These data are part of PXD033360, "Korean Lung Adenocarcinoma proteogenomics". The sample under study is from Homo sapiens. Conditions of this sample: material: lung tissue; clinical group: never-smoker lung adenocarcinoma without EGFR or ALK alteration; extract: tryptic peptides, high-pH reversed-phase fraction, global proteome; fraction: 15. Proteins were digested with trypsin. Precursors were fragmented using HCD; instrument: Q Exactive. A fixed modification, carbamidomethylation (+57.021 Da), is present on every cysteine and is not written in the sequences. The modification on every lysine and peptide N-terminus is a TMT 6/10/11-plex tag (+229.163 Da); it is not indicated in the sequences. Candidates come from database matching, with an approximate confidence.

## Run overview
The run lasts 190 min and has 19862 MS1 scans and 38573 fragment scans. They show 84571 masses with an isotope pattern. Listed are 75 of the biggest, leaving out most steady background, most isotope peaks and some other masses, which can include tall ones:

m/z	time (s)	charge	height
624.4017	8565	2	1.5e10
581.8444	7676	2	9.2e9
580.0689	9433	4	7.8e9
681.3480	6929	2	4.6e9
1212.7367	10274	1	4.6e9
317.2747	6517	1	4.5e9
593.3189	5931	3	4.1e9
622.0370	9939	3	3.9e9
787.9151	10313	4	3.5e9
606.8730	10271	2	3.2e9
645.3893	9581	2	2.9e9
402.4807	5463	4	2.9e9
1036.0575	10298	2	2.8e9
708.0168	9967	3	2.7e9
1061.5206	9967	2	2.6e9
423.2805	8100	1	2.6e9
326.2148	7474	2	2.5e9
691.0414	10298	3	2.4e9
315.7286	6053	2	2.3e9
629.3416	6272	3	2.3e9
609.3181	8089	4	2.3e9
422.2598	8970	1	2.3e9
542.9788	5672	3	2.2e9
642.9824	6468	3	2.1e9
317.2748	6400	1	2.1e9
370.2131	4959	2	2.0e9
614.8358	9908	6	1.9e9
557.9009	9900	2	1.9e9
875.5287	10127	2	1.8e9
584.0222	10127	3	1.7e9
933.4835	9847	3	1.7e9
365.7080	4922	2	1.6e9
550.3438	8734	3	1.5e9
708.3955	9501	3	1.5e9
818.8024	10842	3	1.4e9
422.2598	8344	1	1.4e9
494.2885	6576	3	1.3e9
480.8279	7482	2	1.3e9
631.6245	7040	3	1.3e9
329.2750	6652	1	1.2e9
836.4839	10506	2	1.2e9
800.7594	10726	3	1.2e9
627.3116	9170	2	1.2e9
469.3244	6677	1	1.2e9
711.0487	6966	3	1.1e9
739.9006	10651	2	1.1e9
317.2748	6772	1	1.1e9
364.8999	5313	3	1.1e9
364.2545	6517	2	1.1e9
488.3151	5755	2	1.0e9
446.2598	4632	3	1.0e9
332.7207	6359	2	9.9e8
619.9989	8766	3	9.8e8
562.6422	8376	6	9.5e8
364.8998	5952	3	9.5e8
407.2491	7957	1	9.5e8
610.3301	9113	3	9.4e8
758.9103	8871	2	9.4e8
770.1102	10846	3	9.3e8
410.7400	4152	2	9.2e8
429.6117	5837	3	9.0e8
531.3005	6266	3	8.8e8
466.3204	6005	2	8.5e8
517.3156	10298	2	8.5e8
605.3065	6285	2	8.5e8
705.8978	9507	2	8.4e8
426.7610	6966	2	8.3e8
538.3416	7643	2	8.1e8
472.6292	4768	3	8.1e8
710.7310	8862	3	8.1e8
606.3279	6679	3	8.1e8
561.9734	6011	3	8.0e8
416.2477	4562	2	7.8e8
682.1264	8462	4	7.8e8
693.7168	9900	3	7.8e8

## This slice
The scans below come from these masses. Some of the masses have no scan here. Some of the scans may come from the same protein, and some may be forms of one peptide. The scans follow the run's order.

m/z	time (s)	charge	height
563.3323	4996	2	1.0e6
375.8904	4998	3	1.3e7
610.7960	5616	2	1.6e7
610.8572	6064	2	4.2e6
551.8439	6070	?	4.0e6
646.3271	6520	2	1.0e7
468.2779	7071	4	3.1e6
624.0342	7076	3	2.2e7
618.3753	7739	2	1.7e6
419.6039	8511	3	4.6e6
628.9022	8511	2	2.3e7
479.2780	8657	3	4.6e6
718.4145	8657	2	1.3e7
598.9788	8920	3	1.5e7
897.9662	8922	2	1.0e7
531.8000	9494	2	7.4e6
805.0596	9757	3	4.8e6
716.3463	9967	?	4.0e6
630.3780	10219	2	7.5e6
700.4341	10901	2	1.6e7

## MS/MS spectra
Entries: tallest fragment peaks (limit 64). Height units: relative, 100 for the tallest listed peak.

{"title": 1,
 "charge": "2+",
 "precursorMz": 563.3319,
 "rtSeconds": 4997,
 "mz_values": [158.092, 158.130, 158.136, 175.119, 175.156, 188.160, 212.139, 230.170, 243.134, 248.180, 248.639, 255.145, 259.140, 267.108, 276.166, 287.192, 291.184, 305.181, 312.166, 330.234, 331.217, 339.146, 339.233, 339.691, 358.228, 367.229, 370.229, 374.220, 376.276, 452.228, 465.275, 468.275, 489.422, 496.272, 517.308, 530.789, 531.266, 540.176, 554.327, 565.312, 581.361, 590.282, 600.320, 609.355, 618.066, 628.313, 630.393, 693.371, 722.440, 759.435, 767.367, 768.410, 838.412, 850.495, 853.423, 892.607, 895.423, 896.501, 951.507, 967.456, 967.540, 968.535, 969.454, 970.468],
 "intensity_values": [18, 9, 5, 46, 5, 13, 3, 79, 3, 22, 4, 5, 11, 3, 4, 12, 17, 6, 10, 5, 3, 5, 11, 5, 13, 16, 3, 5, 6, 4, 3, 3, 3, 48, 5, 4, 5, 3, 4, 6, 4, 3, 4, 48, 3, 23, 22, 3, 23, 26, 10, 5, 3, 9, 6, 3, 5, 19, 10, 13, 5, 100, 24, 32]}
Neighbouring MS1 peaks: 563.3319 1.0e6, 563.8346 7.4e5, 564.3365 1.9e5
Peptide candidates:
  HQ(+0.98)ILQTR (confidence 99%)
Peak annotations: 158.092 [y1-NH3]; 175.119 [y1]; 230.170 [tag ion]; 259.140 [y2-NH3]; 276.166 [y2]; 339.233 [a1]; 367.229 [b1]; 468.275 [a2]; 496.272 [b2]; 517.308 [y4]; 554.327 [parent-H2O++]; 581.361 [a3]; 609.355 [b3]; 630.393 [y5]; 722.440 [b4]; 759.435 [y6]; 850.495 [b5]

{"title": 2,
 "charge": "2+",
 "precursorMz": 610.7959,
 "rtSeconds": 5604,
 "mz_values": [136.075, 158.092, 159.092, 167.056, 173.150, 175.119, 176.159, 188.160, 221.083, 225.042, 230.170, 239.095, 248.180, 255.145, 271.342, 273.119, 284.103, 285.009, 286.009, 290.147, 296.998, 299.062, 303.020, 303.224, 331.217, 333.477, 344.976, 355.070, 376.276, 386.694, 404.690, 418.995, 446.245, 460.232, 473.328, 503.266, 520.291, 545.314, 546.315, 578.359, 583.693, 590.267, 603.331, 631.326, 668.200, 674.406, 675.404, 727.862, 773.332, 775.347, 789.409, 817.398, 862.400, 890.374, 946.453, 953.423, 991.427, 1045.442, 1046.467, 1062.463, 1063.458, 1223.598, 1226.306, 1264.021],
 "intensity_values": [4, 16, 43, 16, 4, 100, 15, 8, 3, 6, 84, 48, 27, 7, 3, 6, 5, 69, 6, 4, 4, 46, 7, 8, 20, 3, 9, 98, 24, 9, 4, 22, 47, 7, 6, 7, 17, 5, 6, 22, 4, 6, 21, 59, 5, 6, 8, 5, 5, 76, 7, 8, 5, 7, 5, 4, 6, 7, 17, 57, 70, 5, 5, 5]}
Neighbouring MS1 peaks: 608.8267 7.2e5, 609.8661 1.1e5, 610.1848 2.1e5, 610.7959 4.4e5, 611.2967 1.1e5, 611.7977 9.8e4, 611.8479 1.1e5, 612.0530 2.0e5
Peptide candidates:
  TDGQWNDR (confidence 99%)
Peak annotations: 158.092 [y1-NH3]; 159.092 [imm(W)]; 175.119 [y1]; 230.170 [tag ion]; 273.119 [y2-NH3]; 290.147 [y2]; 303.224 [a1]; 331.217 [b1]; 446.245 [b2]; 503.266 [b3]; 590.267 [y4]; 603.331 [a4]; 631.326 [b4]; 775.347 [y6]; 789.409 [a5]; 817.398 [b5]; 890.374 [y7]; 1046.467 [b7]

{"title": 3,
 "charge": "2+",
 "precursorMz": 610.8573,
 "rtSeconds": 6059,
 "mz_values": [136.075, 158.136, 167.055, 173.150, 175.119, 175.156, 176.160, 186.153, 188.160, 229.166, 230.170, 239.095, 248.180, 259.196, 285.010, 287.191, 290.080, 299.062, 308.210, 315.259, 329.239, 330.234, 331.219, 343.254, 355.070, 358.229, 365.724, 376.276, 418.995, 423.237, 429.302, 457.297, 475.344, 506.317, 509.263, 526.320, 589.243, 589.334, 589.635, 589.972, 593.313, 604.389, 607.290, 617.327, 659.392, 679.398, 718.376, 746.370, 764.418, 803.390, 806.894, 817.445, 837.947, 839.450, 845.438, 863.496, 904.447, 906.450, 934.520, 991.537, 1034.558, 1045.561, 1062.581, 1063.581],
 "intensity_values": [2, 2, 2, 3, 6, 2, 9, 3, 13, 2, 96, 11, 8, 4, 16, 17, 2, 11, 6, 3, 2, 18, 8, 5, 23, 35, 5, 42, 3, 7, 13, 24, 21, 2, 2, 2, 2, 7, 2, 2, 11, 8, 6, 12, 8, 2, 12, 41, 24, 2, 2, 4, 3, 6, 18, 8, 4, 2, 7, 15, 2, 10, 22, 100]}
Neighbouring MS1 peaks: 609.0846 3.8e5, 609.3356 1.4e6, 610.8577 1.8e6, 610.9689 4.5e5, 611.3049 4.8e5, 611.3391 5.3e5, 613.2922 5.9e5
Peptide candidates:
  GAVCEVK (confidence 99%)
Peak annotations: 230.170 [tag ion]; 259.196 [a1]; 287.191 [b1]; 330.234 [a2]; 358.229 [b2]; 376.276 [y1]; 423.237 [y5-H2O++]; 429.302 [a3]; 457.297 [b3]; 475.344 [y2]; 589.334 [a4]; 604.389 [y3]; 617.327 [b4]; 718.376 [a5]; 746.370 [b5]; 764.418 [y4]; 817.445 [a6]; 845.438 [b6]; 934.520 [y6]

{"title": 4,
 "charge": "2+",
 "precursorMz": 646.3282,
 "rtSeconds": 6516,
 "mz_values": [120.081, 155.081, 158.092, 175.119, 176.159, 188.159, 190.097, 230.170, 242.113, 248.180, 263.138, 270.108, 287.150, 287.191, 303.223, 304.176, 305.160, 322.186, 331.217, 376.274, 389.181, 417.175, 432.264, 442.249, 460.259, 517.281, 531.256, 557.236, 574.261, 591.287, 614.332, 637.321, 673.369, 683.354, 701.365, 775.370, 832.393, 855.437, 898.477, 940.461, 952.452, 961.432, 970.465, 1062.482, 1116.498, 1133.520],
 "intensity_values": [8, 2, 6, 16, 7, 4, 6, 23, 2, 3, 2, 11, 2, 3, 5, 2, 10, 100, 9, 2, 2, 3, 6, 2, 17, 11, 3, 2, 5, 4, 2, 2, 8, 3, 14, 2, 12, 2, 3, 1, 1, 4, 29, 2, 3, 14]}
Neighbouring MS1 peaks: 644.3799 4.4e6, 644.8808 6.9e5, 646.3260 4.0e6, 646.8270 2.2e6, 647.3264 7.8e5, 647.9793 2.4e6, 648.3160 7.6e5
Peptide candidates:
  TEGPSPGDFR (confidence 99%)
Peak annotations: 120.081 [imm(F)]; 155.081 [GP internal]; 158.092 [y1-NH3]; 175.119 [y1]; 230.170 [tag ion]; 242.113 [GPS internal]; 270.108 [PGD internal]; 303.223 [a1]; 304.176 [y2-H2O]; 305.160 [y2-NH3]; 322.186 [y2]; 331.217 [b1]; 417.175 [PGDF internal]; 432.264 [a2]; 442.249 [b2-H2O]; 460.259 [b2]; 517.281 [b3]; 574.261 [y5-NH3]; 591.287 [y5]; 614.332 [b4]; 637.321 [parent-H2O++]; 673.369 [a5]; 683.354 [b5-H2O]; 701.365 [b5]; 775.370 [y7]; 832.393 [y8]; 855.437 [b7]; 952.452 [b8-H2O]; 961.432 [y9]; 970.465 [b8]

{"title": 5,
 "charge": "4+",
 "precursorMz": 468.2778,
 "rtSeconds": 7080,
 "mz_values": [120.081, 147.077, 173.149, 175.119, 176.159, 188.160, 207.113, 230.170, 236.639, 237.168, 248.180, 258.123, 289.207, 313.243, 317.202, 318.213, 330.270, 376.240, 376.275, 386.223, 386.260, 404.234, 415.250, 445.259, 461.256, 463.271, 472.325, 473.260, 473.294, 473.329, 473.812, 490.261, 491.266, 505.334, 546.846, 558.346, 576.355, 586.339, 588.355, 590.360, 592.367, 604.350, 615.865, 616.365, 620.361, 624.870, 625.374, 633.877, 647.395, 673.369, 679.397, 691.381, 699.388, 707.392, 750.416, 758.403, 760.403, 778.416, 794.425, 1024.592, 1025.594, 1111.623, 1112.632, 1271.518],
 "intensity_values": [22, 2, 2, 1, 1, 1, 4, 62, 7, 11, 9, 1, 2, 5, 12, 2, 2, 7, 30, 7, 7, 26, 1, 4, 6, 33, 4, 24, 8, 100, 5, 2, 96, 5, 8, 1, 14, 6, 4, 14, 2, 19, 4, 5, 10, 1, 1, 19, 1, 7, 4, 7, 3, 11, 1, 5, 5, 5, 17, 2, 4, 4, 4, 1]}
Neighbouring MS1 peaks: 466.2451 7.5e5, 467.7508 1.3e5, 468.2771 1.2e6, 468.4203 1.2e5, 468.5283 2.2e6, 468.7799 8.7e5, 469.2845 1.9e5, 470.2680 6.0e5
Peptide candidates:
  SSSISSFKDPK (confidence 99%)
Peak annotations: 120.081 [imm(F)]; 230.170 [tag ion]; 237.168 [y2++]; 289.207 [a1]; 317.202 [b1]; 376.240 [a2]; 376.275 [y1]; 386.223 [b2-H2O]; 404.234 [b2]; 463.271 [a3]; 473.260 [b3-H2O]; 473.294 [KD internal]; 473.329 [y2]; 491.266 [b3]; 505.334 [FK internal]; 546.846 [y5++]; 576.355 [a4]; 586.339 [b4-H2O]; 588.355 [y3]; 590.360 [y6++]; 592.367 [SFK internal]; 604.350 [b4]; 620.361 [FKD internal]; 624.870 [y7-H2O++]; 625.374 [y7-H2O++ isotope]; 633.877 [y7++]; 673.369 [b5-H2O]; 679.397 [SSFK internal]; 691.381 [b5]; 699.388 [b9++]; 707.392 [SFKD internal]; 750.416 [a6]; 760.403 [b6-H2O]; 778.416 [b6]

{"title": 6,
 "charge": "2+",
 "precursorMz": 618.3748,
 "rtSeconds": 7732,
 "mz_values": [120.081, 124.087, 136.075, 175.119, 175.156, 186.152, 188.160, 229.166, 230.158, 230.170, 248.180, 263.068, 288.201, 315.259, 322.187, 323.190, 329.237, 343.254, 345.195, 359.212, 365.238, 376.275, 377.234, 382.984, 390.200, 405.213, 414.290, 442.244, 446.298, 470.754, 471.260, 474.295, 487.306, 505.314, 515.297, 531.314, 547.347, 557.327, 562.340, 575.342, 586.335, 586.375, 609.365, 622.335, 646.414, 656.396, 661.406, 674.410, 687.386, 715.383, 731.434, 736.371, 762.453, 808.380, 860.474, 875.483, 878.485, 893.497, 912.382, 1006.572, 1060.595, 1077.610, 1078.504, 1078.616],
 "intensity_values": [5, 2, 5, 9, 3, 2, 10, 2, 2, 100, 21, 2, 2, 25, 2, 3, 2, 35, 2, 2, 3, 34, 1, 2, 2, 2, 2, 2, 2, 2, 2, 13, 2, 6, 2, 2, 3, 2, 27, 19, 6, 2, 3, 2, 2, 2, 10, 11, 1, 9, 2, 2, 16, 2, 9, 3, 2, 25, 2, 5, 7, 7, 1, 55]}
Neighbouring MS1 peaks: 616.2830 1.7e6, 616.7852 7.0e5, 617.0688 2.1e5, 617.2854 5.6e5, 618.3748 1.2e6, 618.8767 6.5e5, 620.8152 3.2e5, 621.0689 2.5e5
Peptide candidates:
  IMTVGEK (confidence 99%)
Peak annotations: 230.170 [tag ion]; 315.259 [a1]; 343.254 [b1]; 376.275 [y1]; 446.298 [a2]; 474.295 [b2]; 487.306 [y2-H2O]; 505.314 [y2]; 547.347 [a3]; 557.327 [b3-H2O]; 562.340 [y3]; 575.342 [b3]; 609.365 [parent-H2O++]; 646.414 [a4]; 656.396 [b4-H2O]; 661.406 [y4]; 674.410 [b4]; 731.434 [b5]; 762.453 [y5]; 860.474 [b6]; 875.483 [y6-H2O]; 893.497 [y6]

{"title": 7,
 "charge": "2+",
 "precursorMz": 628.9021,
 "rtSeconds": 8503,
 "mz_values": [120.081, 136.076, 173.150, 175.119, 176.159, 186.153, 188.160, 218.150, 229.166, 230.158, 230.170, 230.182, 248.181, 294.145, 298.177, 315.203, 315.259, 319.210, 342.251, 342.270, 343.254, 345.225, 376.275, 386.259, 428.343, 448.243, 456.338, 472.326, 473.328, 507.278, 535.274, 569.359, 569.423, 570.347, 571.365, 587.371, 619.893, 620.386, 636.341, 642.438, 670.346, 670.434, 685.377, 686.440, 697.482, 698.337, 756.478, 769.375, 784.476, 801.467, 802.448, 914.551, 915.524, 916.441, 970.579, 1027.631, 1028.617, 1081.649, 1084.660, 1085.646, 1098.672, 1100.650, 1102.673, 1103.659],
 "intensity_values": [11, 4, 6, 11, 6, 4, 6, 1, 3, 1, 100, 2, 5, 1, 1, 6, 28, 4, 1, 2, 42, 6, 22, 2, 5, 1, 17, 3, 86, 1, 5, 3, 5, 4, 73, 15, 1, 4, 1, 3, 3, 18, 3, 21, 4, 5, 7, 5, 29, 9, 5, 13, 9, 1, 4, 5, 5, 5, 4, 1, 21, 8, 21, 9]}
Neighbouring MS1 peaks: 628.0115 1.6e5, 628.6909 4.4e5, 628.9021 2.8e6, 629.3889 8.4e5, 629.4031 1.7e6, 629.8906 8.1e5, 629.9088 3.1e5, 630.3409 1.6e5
Peptide candidates:
  LVEVNPK (confidence 90%)
Peak annotations: 230.170 [tag ion]; 315.259 [a1]; 343.254 [b1]; 376.275 [y1]; 473.328 [y2]; 569.359 [y3-H2O]; 570.347 [y3-NH3]; 571.365 [b3]; 587.371 [y3]; 619.893 [parent-H2O++]; 620.386 [parent-NH3++]; 642.438 [a4]; 670.434 [b4]; 686.440 [y4]; 756.478 [a5]; 784.476 [b5]; 914.551 [y6]
Probable second peptide in the scan: IILQSEGLR, 2+, precursor 629.39. Ions: 175.119 [y1]; 345.225 [y3]; 456.338 [b2]; 569.423 [b3]; 697.482 [b4]; 915.524 [y8]; 970.579 [b7]

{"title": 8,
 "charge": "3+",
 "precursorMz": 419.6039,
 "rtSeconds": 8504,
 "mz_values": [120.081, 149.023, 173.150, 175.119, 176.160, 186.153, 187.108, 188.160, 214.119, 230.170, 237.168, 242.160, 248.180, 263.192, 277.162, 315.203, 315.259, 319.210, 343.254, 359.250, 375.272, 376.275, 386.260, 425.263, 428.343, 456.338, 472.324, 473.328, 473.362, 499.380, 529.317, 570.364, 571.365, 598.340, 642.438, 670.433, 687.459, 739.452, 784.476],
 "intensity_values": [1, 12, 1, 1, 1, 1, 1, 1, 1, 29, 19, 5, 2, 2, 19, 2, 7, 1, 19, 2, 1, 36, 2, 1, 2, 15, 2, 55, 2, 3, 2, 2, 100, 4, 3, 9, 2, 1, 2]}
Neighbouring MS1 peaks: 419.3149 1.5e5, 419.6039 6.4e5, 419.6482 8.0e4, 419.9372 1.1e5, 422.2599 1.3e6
Same neutral mass as scan 7, in a different charge state and at about the same time. Shared peaks include that scan's b1, b3, b4, b5, y1 and y2.
Peptide candidates:
  LVEVNPK (confidence 90%)
Peak annotations: 214.119 [VN internal]; 230.170 [tag ion]; 237.168 [y2++]; 315.259 [a1]; 343.254 [b1]; 359.250 [y1-NH3]; 376.275 [y1]; 473.328 [y2]; 571.365 [b3]; 642.438 [a4]; 670.433 [b4]; 784.476 [b5]

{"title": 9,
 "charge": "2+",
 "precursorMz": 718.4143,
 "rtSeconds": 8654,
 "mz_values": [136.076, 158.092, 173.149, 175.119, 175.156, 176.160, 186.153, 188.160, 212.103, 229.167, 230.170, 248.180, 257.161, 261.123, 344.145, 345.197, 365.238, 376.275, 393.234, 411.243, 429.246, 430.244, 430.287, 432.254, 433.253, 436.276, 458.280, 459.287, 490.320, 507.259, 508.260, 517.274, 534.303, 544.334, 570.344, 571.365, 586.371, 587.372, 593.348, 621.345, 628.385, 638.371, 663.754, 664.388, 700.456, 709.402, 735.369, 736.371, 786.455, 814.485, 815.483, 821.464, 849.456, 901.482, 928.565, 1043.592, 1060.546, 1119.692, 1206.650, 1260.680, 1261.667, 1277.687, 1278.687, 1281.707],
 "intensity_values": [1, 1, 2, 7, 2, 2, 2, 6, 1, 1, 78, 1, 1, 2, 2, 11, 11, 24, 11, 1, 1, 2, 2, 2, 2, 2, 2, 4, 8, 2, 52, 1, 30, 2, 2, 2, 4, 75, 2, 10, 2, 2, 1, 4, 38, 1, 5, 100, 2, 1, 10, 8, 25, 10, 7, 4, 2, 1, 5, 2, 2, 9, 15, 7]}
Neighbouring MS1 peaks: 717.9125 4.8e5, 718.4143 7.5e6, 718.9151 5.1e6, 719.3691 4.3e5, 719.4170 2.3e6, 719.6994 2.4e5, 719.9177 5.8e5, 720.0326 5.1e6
Peptide candidates:
  YDIDLPNK (confidence 99%)
Peak annotations: 136.076 [imm(Y)]; 212.103 [PN internal]; 230.170 [tag ion]; 344.145 [DID internal]; 365.238 [a1]; 376.275 [y1]; 393.234 [b1]; 490.320 [y2]; 508.260 [b2]; 570.344 [y3-NH3]; 587.372 [y3]; 593.348 [a3]; 621.345 [b3]; 700.456 [y4]; 709.402 [parent-H2O++]; 736.371 [b4]; 815.483 [y5]; 821.464 [a5]; 849.456 [b5]; 928.565 [y6]; 1043.592 [y7]; 1060.546 [b7]

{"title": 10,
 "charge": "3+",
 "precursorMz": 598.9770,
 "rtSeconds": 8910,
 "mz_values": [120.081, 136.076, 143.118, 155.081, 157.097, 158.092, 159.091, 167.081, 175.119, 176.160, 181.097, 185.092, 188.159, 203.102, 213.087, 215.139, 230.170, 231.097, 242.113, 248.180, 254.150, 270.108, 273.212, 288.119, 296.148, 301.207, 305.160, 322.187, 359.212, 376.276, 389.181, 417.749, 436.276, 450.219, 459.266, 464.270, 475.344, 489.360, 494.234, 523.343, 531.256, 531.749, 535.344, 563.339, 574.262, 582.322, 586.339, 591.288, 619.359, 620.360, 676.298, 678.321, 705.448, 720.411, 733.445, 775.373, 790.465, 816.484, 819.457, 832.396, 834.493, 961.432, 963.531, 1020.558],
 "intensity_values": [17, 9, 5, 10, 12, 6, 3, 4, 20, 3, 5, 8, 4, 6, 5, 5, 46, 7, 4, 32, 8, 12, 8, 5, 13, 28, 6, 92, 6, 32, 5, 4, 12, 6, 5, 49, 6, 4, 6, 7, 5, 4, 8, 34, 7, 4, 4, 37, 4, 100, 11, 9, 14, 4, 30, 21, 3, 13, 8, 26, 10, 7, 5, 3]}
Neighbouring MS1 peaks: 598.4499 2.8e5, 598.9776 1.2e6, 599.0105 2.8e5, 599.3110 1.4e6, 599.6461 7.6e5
Against scan 4, this peptide measures about 503.27 Da heavier. Recurring here: scan 4's y1, y2, y5, y7, y8 and y9. Shifted by that mass: scan 4's b1 to 834.493 (b6 here), b2 to 963.531 (b7 here), b3 to 1020.558 (b8 here).
Peptide candidates:
  AYVGLTEGPSPGDFR (confidence 99%)
Peak annotations: 120.081 [imm(F)]; 136.076 [imm(Y)]; 155.081 [GP internal]; 157.097 [VG internal]; 158.092 [y1-NH3]; 167.081 [PS-H2O internal]; 175.119 [y1]; 185.092 [PS internal]; 203.102 [TE-CO internal]; 213.087 [TE-H2O internal]; 215.139 [LT internal]; 230.170 [tag ion]; 231.097 [TE internal]; 242.113 [GPS internal]; 270.108 [PGD internal]; 273.212 [a1]; 288.119 [TEG internal]; 296.148 [y5++]; 301.207 [b1]; 305.160 [y2-NH3]; 322.187 [y2]; 436.276 [a2]; 464.270 [b2]; 494.234 [y4]; 531.749 [y10++]; 535.344 [a3]; 563.339 [b3]; 574.262 [y5-NH3]; 591.288 [y5]; 620.360 [b4]; 678.321 [y6]; 705.448 [a5]; 733.445 [b5]; 775.373 [y7]; 816.484 [b6-H2O]; 832.396 [y8]; 834.493 [b6]; 961.432 [y9]; 963.531 [b7]; 1020.558 [b8]

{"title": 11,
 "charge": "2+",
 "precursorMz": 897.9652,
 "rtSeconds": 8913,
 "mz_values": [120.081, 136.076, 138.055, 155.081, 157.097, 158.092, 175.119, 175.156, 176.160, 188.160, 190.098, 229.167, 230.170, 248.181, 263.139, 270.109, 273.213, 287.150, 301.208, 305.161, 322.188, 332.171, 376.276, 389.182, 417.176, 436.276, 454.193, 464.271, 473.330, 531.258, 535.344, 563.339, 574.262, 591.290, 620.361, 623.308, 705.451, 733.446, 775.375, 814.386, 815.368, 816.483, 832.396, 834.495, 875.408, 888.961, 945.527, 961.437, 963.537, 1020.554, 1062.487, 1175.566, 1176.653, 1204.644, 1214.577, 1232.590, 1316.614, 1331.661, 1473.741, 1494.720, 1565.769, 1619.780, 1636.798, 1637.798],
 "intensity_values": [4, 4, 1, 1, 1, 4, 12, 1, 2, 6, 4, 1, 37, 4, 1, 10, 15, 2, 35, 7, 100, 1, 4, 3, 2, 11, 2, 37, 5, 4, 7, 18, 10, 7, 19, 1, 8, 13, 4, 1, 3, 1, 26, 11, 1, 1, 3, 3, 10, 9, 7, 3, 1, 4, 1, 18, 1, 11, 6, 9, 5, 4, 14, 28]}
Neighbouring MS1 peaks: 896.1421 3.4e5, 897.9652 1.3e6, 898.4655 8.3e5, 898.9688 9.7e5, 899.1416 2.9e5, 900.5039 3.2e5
The same neutral mass as scan 10, at another charge and at about the same time. The peaks in common include scan 10's b7, b8, y1, y2, y5, y7, y8 and y9.
Peptide candidates:
  AYVGLTEGPSPGDFR (confidence 99%)
Peak annotations: 120.081 [imm(F)]; 136.076 [imm(Y)]; 155.081 [GP internal]; 157.097 [VG internal]; 158.092 [y1-NH3]; 175.119 [y1]; 230.170 [tag ion]; 263.139 [YV internal]; 270.109 [PGD internal]; 273.213 [a1]; 301.208 [b1]; 305.161 [y2-NH3]; 322.188 [y2]; 417.176 [PGDF internal]; 436.276 [a2]; 454.193 [PSPGD internal]; 464.271 [b2]; 535.344 [a3]; 563.339 [b3]; 574.262 [y5-NH3]; 591.290 [y5]; 620.361 [b4]; 705.451 [a5]; 733.446 [b5]; 775.375 [y7]; 814.386 [y8-H2O]; 815.368 [y8-NH3]; 816.483 [b6-H2O]; 832.396 [y8]; 834.495 [b6]; 888.961 [parent-H2O++]; 945.527 [b7-H2O]; 961.437 [y9]; 963.537 [b7]; 1020.554 [b8]; 1062.487 [y10]; 1175.566 [y11]; 1176.653 [a10]; 1204.644 [b10]; 1214.577 [y12-H2O]; 1232.590 [y12]; 1331.661 [y13]; 1473.741 [b13]; 1494.720 [y14]

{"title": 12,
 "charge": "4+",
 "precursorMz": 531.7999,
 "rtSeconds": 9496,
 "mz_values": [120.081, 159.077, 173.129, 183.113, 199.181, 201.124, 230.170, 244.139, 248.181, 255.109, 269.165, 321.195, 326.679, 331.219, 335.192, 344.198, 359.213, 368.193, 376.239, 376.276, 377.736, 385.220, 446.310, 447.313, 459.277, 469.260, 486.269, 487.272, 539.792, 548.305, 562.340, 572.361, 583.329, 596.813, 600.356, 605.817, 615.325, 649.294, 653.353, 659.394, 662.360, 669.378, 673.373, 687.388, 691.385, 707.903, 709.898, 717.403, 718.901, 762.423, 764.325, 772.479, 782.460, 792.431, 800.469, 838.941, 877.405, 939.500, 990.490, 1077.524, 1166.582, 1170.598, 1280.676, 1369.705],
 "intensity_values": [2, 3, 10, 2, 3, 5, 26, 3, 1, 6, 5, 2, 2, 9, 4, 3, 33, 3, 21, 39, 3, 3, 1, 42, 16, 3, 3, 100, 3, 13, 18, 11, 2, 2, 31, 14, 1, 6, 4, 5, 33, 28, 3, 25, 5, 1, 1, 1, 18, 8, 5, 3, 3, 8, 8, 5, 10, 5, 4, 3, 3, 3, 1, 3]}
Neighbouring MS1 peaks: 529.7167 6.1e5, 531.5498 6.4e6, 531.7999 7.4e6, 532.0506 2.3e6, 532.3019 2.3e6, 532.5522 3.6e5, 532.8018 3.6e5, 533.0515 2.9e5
Peptide candidates:
  EQLSLLDRFTEDAK selected as M+1 (confidence 99%)
Peak annotations: 120.081 [imm(F)]; 173.129 [LS-CO internal]; 183.113 [LS-H2O internal]; 201.124 [LS internal]; 230.170 [tag ion]; 331.219 [a1]; 359.213 [b1]; 376.276 [y1]; 385.220 [LDR internal]; 447.313 [y2]; 459.277 [a2]; 469.260 [b2-H2O]; 487.272 [b2]; 539.792 [y7-NH3++]; 548.305 [y7++]; 562.340 [y3]; 572.361 [a3]; 583.329 [b3-NH3]; 596.813 [y8-H2O++]; 600.356 [b3]; 605.817 [y8++]; 653.353 [y9-H2O++]; 659.394 [a4]; 662.360 [y9++]; 669.378 [b4-H2O]; 673.373 [y4-H2O]; 687.388 [b4]; 691.385 [y4]; 707.903 [b10-H2O++]; 709.898 [y10-H2O++]; 718.901 [y10++]; 762.423 [y11++]; 772.479 [a5]; 782.460 [b5-H2O]; 792.431 [y5]; 800.469 [b5]; 838.941 [b12++]; 939.500 [y6]

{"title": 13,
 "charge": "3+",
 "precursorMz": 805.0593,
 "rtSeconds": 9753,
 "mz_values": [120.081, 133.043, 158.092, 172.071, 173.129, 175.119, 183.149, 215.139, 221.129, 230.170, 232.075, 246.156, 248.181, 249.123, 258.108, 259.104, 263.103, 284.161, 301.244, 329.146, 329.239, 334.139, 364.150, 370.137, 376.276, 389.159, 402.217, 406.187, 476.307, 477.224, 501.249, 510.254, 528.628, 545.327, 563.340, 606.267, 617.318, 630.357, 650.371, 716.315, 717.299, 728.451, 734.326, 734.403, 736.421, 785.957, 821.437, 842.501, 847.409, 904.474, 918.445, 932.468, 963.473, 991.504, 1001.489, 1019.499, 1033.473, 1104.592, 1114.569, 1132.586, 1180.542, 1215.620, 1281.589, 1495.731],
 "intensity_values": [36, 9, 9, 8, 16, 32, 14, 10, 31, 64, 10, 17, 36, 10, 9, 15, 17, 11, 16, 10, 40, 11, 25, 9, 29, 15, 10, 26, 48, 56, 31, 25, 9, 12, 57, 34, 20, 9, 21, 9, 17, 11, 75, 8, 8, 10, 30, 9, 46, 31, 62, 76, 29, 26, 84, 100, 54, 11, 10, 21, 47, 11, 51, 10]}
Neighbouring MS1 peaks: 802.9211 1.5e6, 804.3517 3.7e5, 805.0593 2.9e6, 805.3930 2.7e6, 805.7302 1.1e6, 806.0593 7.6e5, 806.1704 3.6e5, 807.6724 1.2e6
Peptide candidates:
  VFSSNGQ(-17.03)SITFDAIQEACAR (confidence 75%)
Peak annotations: 120.081 [imm(F)]; 133.043 [imm(C(cam))]; 158.092 [y1-NH3]; 172.071 [NG internal]; 175.119 [y1]; 215.139 [IT internal]; 221.129 [TF-CO internal]; 230.170 [tag ion]; 232.075 [AC internal]; 246.156 [y2]; 249.123 [TF internal]; 258.108 [QE internal]; 259.104 [SNG internal]; 263.103 [FD internal]; 301.244 [a1]; 329.146 [QEA internal]; 329.239 [b1]; 334.139 [FDA internal]; 364.150 [TFD internal]; 370.137 [SNGQ(-17.03) internal]; 389.159 [y3-NH3]; 406.187 [y3]; 476.307 [b2]; 477.224 [y4]; 545.327 [b3-H2O]; 563.340 [b3]; 606.267 [y5]; 650.371 [b4]; 716.315 [y6-H2O]; 717.299 [y6-NH3]; 734.326 [y6]; 821.437 [b6]; 847.409 [y7]; 904.474 [a7]; 918.445 [y8]; 932.468 [b7]; 991.504 [a8]; 1001.489 [b8-H2O]; 1019.499 [b8]; 1033.473 [y9]; 1104.592 [a9]; 1114.569 [b9-H2O]; 1132.586 [b9]; 1180.542 [y10]; 1215.620 [b10-H2O]; 1281.589 [y11]; 1495.731 [b12]

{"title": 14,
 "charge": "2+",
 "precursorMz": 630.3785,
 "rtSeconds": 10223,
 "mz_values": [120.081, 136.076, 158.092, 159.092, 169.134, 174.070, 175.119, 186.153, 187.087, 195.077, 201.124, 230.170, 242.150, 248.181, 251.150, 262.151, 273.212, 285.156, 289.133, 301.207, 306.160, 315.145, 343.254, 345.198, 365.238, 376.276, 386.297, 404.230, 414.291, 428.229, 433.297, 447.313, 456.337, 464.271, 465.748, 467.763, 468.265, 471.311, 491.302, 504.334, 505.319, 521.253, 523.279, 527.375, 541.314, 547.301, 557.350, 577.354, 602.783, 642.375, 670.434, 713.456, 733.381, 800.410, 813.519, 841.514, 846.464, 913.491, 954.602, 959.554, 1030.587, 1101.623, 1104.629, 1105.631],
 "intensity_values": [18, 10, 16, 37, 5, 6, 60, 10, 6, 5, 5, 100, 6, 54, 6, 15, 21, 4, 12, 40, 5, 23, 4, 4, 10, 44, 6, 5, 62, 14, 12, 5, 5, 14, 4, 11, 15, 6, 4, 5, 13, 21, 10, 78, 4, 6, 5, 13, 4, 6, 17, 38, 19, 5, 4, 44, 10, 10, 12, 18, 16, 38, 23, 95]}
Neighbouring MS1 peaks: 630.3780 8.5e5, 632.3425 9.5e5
Peptide candidates:
  ALIWQLMR (confidence 99%)
Peak annotations: 158.092 [y1-NH3]; 159.092 [imm(W)]; 175.119 [y1]; 230.170 [tag ion]; 242.150 [QL internal]; 273.212 [a1]; 289.133 [y2-NH3]; 301.207 [b1]; 306.160 [y2]; 315.145 [WQ internal]; 386.297 [a2]; 414.291 [b2]; 428.229 [IWQ internal]; 527.375 [b3]; 541.314 [LIWQ internal]; 547.301 [y4]; 713.456 [b4]; 733.381 [y5]; 813.519 [a5]; 841.514 [b5]; 846.464 [y6]; 954.602 [b6]; 959.554 [y7]

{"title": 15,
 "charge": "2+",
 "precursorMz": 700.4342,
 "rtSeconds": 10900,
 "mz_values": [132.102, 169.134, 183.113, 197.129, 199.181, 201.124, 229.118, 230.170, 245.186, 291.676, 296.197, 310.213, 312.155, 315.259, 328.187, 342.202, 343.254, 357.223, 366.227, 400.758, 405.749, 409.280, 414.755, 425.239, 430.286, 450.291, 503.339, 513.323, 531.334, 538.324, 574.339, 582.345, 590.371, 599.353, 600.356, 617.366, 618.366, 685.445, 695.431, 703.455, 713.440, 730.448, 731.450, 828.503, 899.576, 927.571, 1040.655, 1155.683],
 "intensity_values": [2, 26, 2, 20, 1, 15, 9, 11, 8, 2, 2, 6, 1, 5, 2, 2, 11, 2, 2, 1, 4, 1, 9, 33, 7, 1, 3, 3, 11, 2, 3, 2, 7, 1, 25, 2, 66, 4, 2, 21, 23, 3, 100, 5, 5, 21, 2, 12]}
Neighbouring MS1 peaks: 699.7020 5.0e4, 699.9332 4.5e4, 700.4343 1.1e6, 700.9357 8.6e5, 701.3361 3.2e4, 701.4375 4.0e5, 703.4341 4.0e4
Peptide candidates:
  ISTSLPVLDLI (confidence 99%)
Peak annotations: 132.102 [y1]; 169.134 [PV-CO internal]; 183.113 [SL-H2O internal]; 197.129 [PV internal]; 201.124 [SL internal]; 229.118 [LD internal]; 230.170 [tag ion]; 245.186 [y2]; 310.213 [LPV internal]; 315.259 [a1]; 328.187 [VLD internal]; 342.202 [y3-H2O]; 343.254 [b1]; 425.239 [PVLD internal]; 430.286 [b2]; 503.339 [a3]; 513.323 [b3-H2O]; 531.334 [b3]; 538.324 [PVLDL internal]; 590.371 [a4]; 600.356 [b4-H2O]; 618.366 [b4]; 703.455 [a5]; 713.440 [b5-H2O]; 731.450 [b5]; 828.503 [b6]; 899.576 [a7]; 927.571 [b7]; 1040.655 [b8]; 1155.683 [b9]

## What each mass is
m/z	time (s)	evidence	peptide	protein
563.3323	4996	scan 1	HQ(+0.98)ILQTR	SFTPA1 (or a close relative)
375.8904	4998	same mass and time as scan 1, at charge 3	HQ(+0.98)ILQTR	SFTPA1 (or a close relative)
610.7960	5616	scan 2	TDGQWNDR	SFTPA1 (or a close relative)
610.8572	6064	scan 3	GAVCEVK	SFTPA1
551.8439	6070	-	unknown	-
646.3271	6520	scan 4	TEGPSPGDFR	SFTPA1 (or a close relative)
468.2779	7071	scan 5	SSSISSFKDPK	LCP1
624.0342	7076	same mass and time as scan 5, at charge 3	SSSISSFKDPK	LCP1
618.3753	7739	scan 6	IMTVGEK	SFTPA1 (or a close relative)
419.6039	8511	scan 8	LVEVNPK	LCP1 (or a close relative)
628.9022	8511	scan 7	LVEVNPK	LCP1 (or a close relative)
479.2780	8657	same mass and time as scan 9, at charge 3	YDIDLPNK	ATOX1
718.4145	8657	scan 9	YDIDLPNK	ATOX1
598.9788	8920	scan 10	AYVGLTEGPSPGDFR	SFTPA1 (or a close relative)
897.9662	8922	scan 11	AYVGLTEGPSPGDFR	SFTPA1 (or a close relative)
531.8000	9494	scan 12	EQLSLLDRFTEDAK selected as M+1	SERPINA3
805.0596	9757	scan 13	VFSSNGQ(-17.03)SITFDAIQEACAR (uncertain)	SFTPA1 (or a close relative), if the peptide is right
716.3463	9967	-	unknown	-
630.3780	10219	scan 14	ALIWQLMR	LCP1
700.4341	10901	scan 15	ISTSLPVLDLI	LCP1 (or a close relative)

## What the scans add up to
- Scans 1, 2, 3, 4, 6, 10 and 11: 6 peptides of Pulmonary surfactant-associated protein A1 (SFTPA1, Q8IWL2). These scans cover residues 17-23, 116-122, 131-137, 185-199 and 229-236 of its 248 residues. 5 of the peptides could also come from a close relative. Scan 13 may belong here too.
- Scans 5, 7, 8, 14 and 15: 4 peptides of Plastin-2 (LCP1, P13796). These scans cover residues 493-500, 535-556 and 604-610 of its 627 residues. 2 of the peptides could also come from a close relative.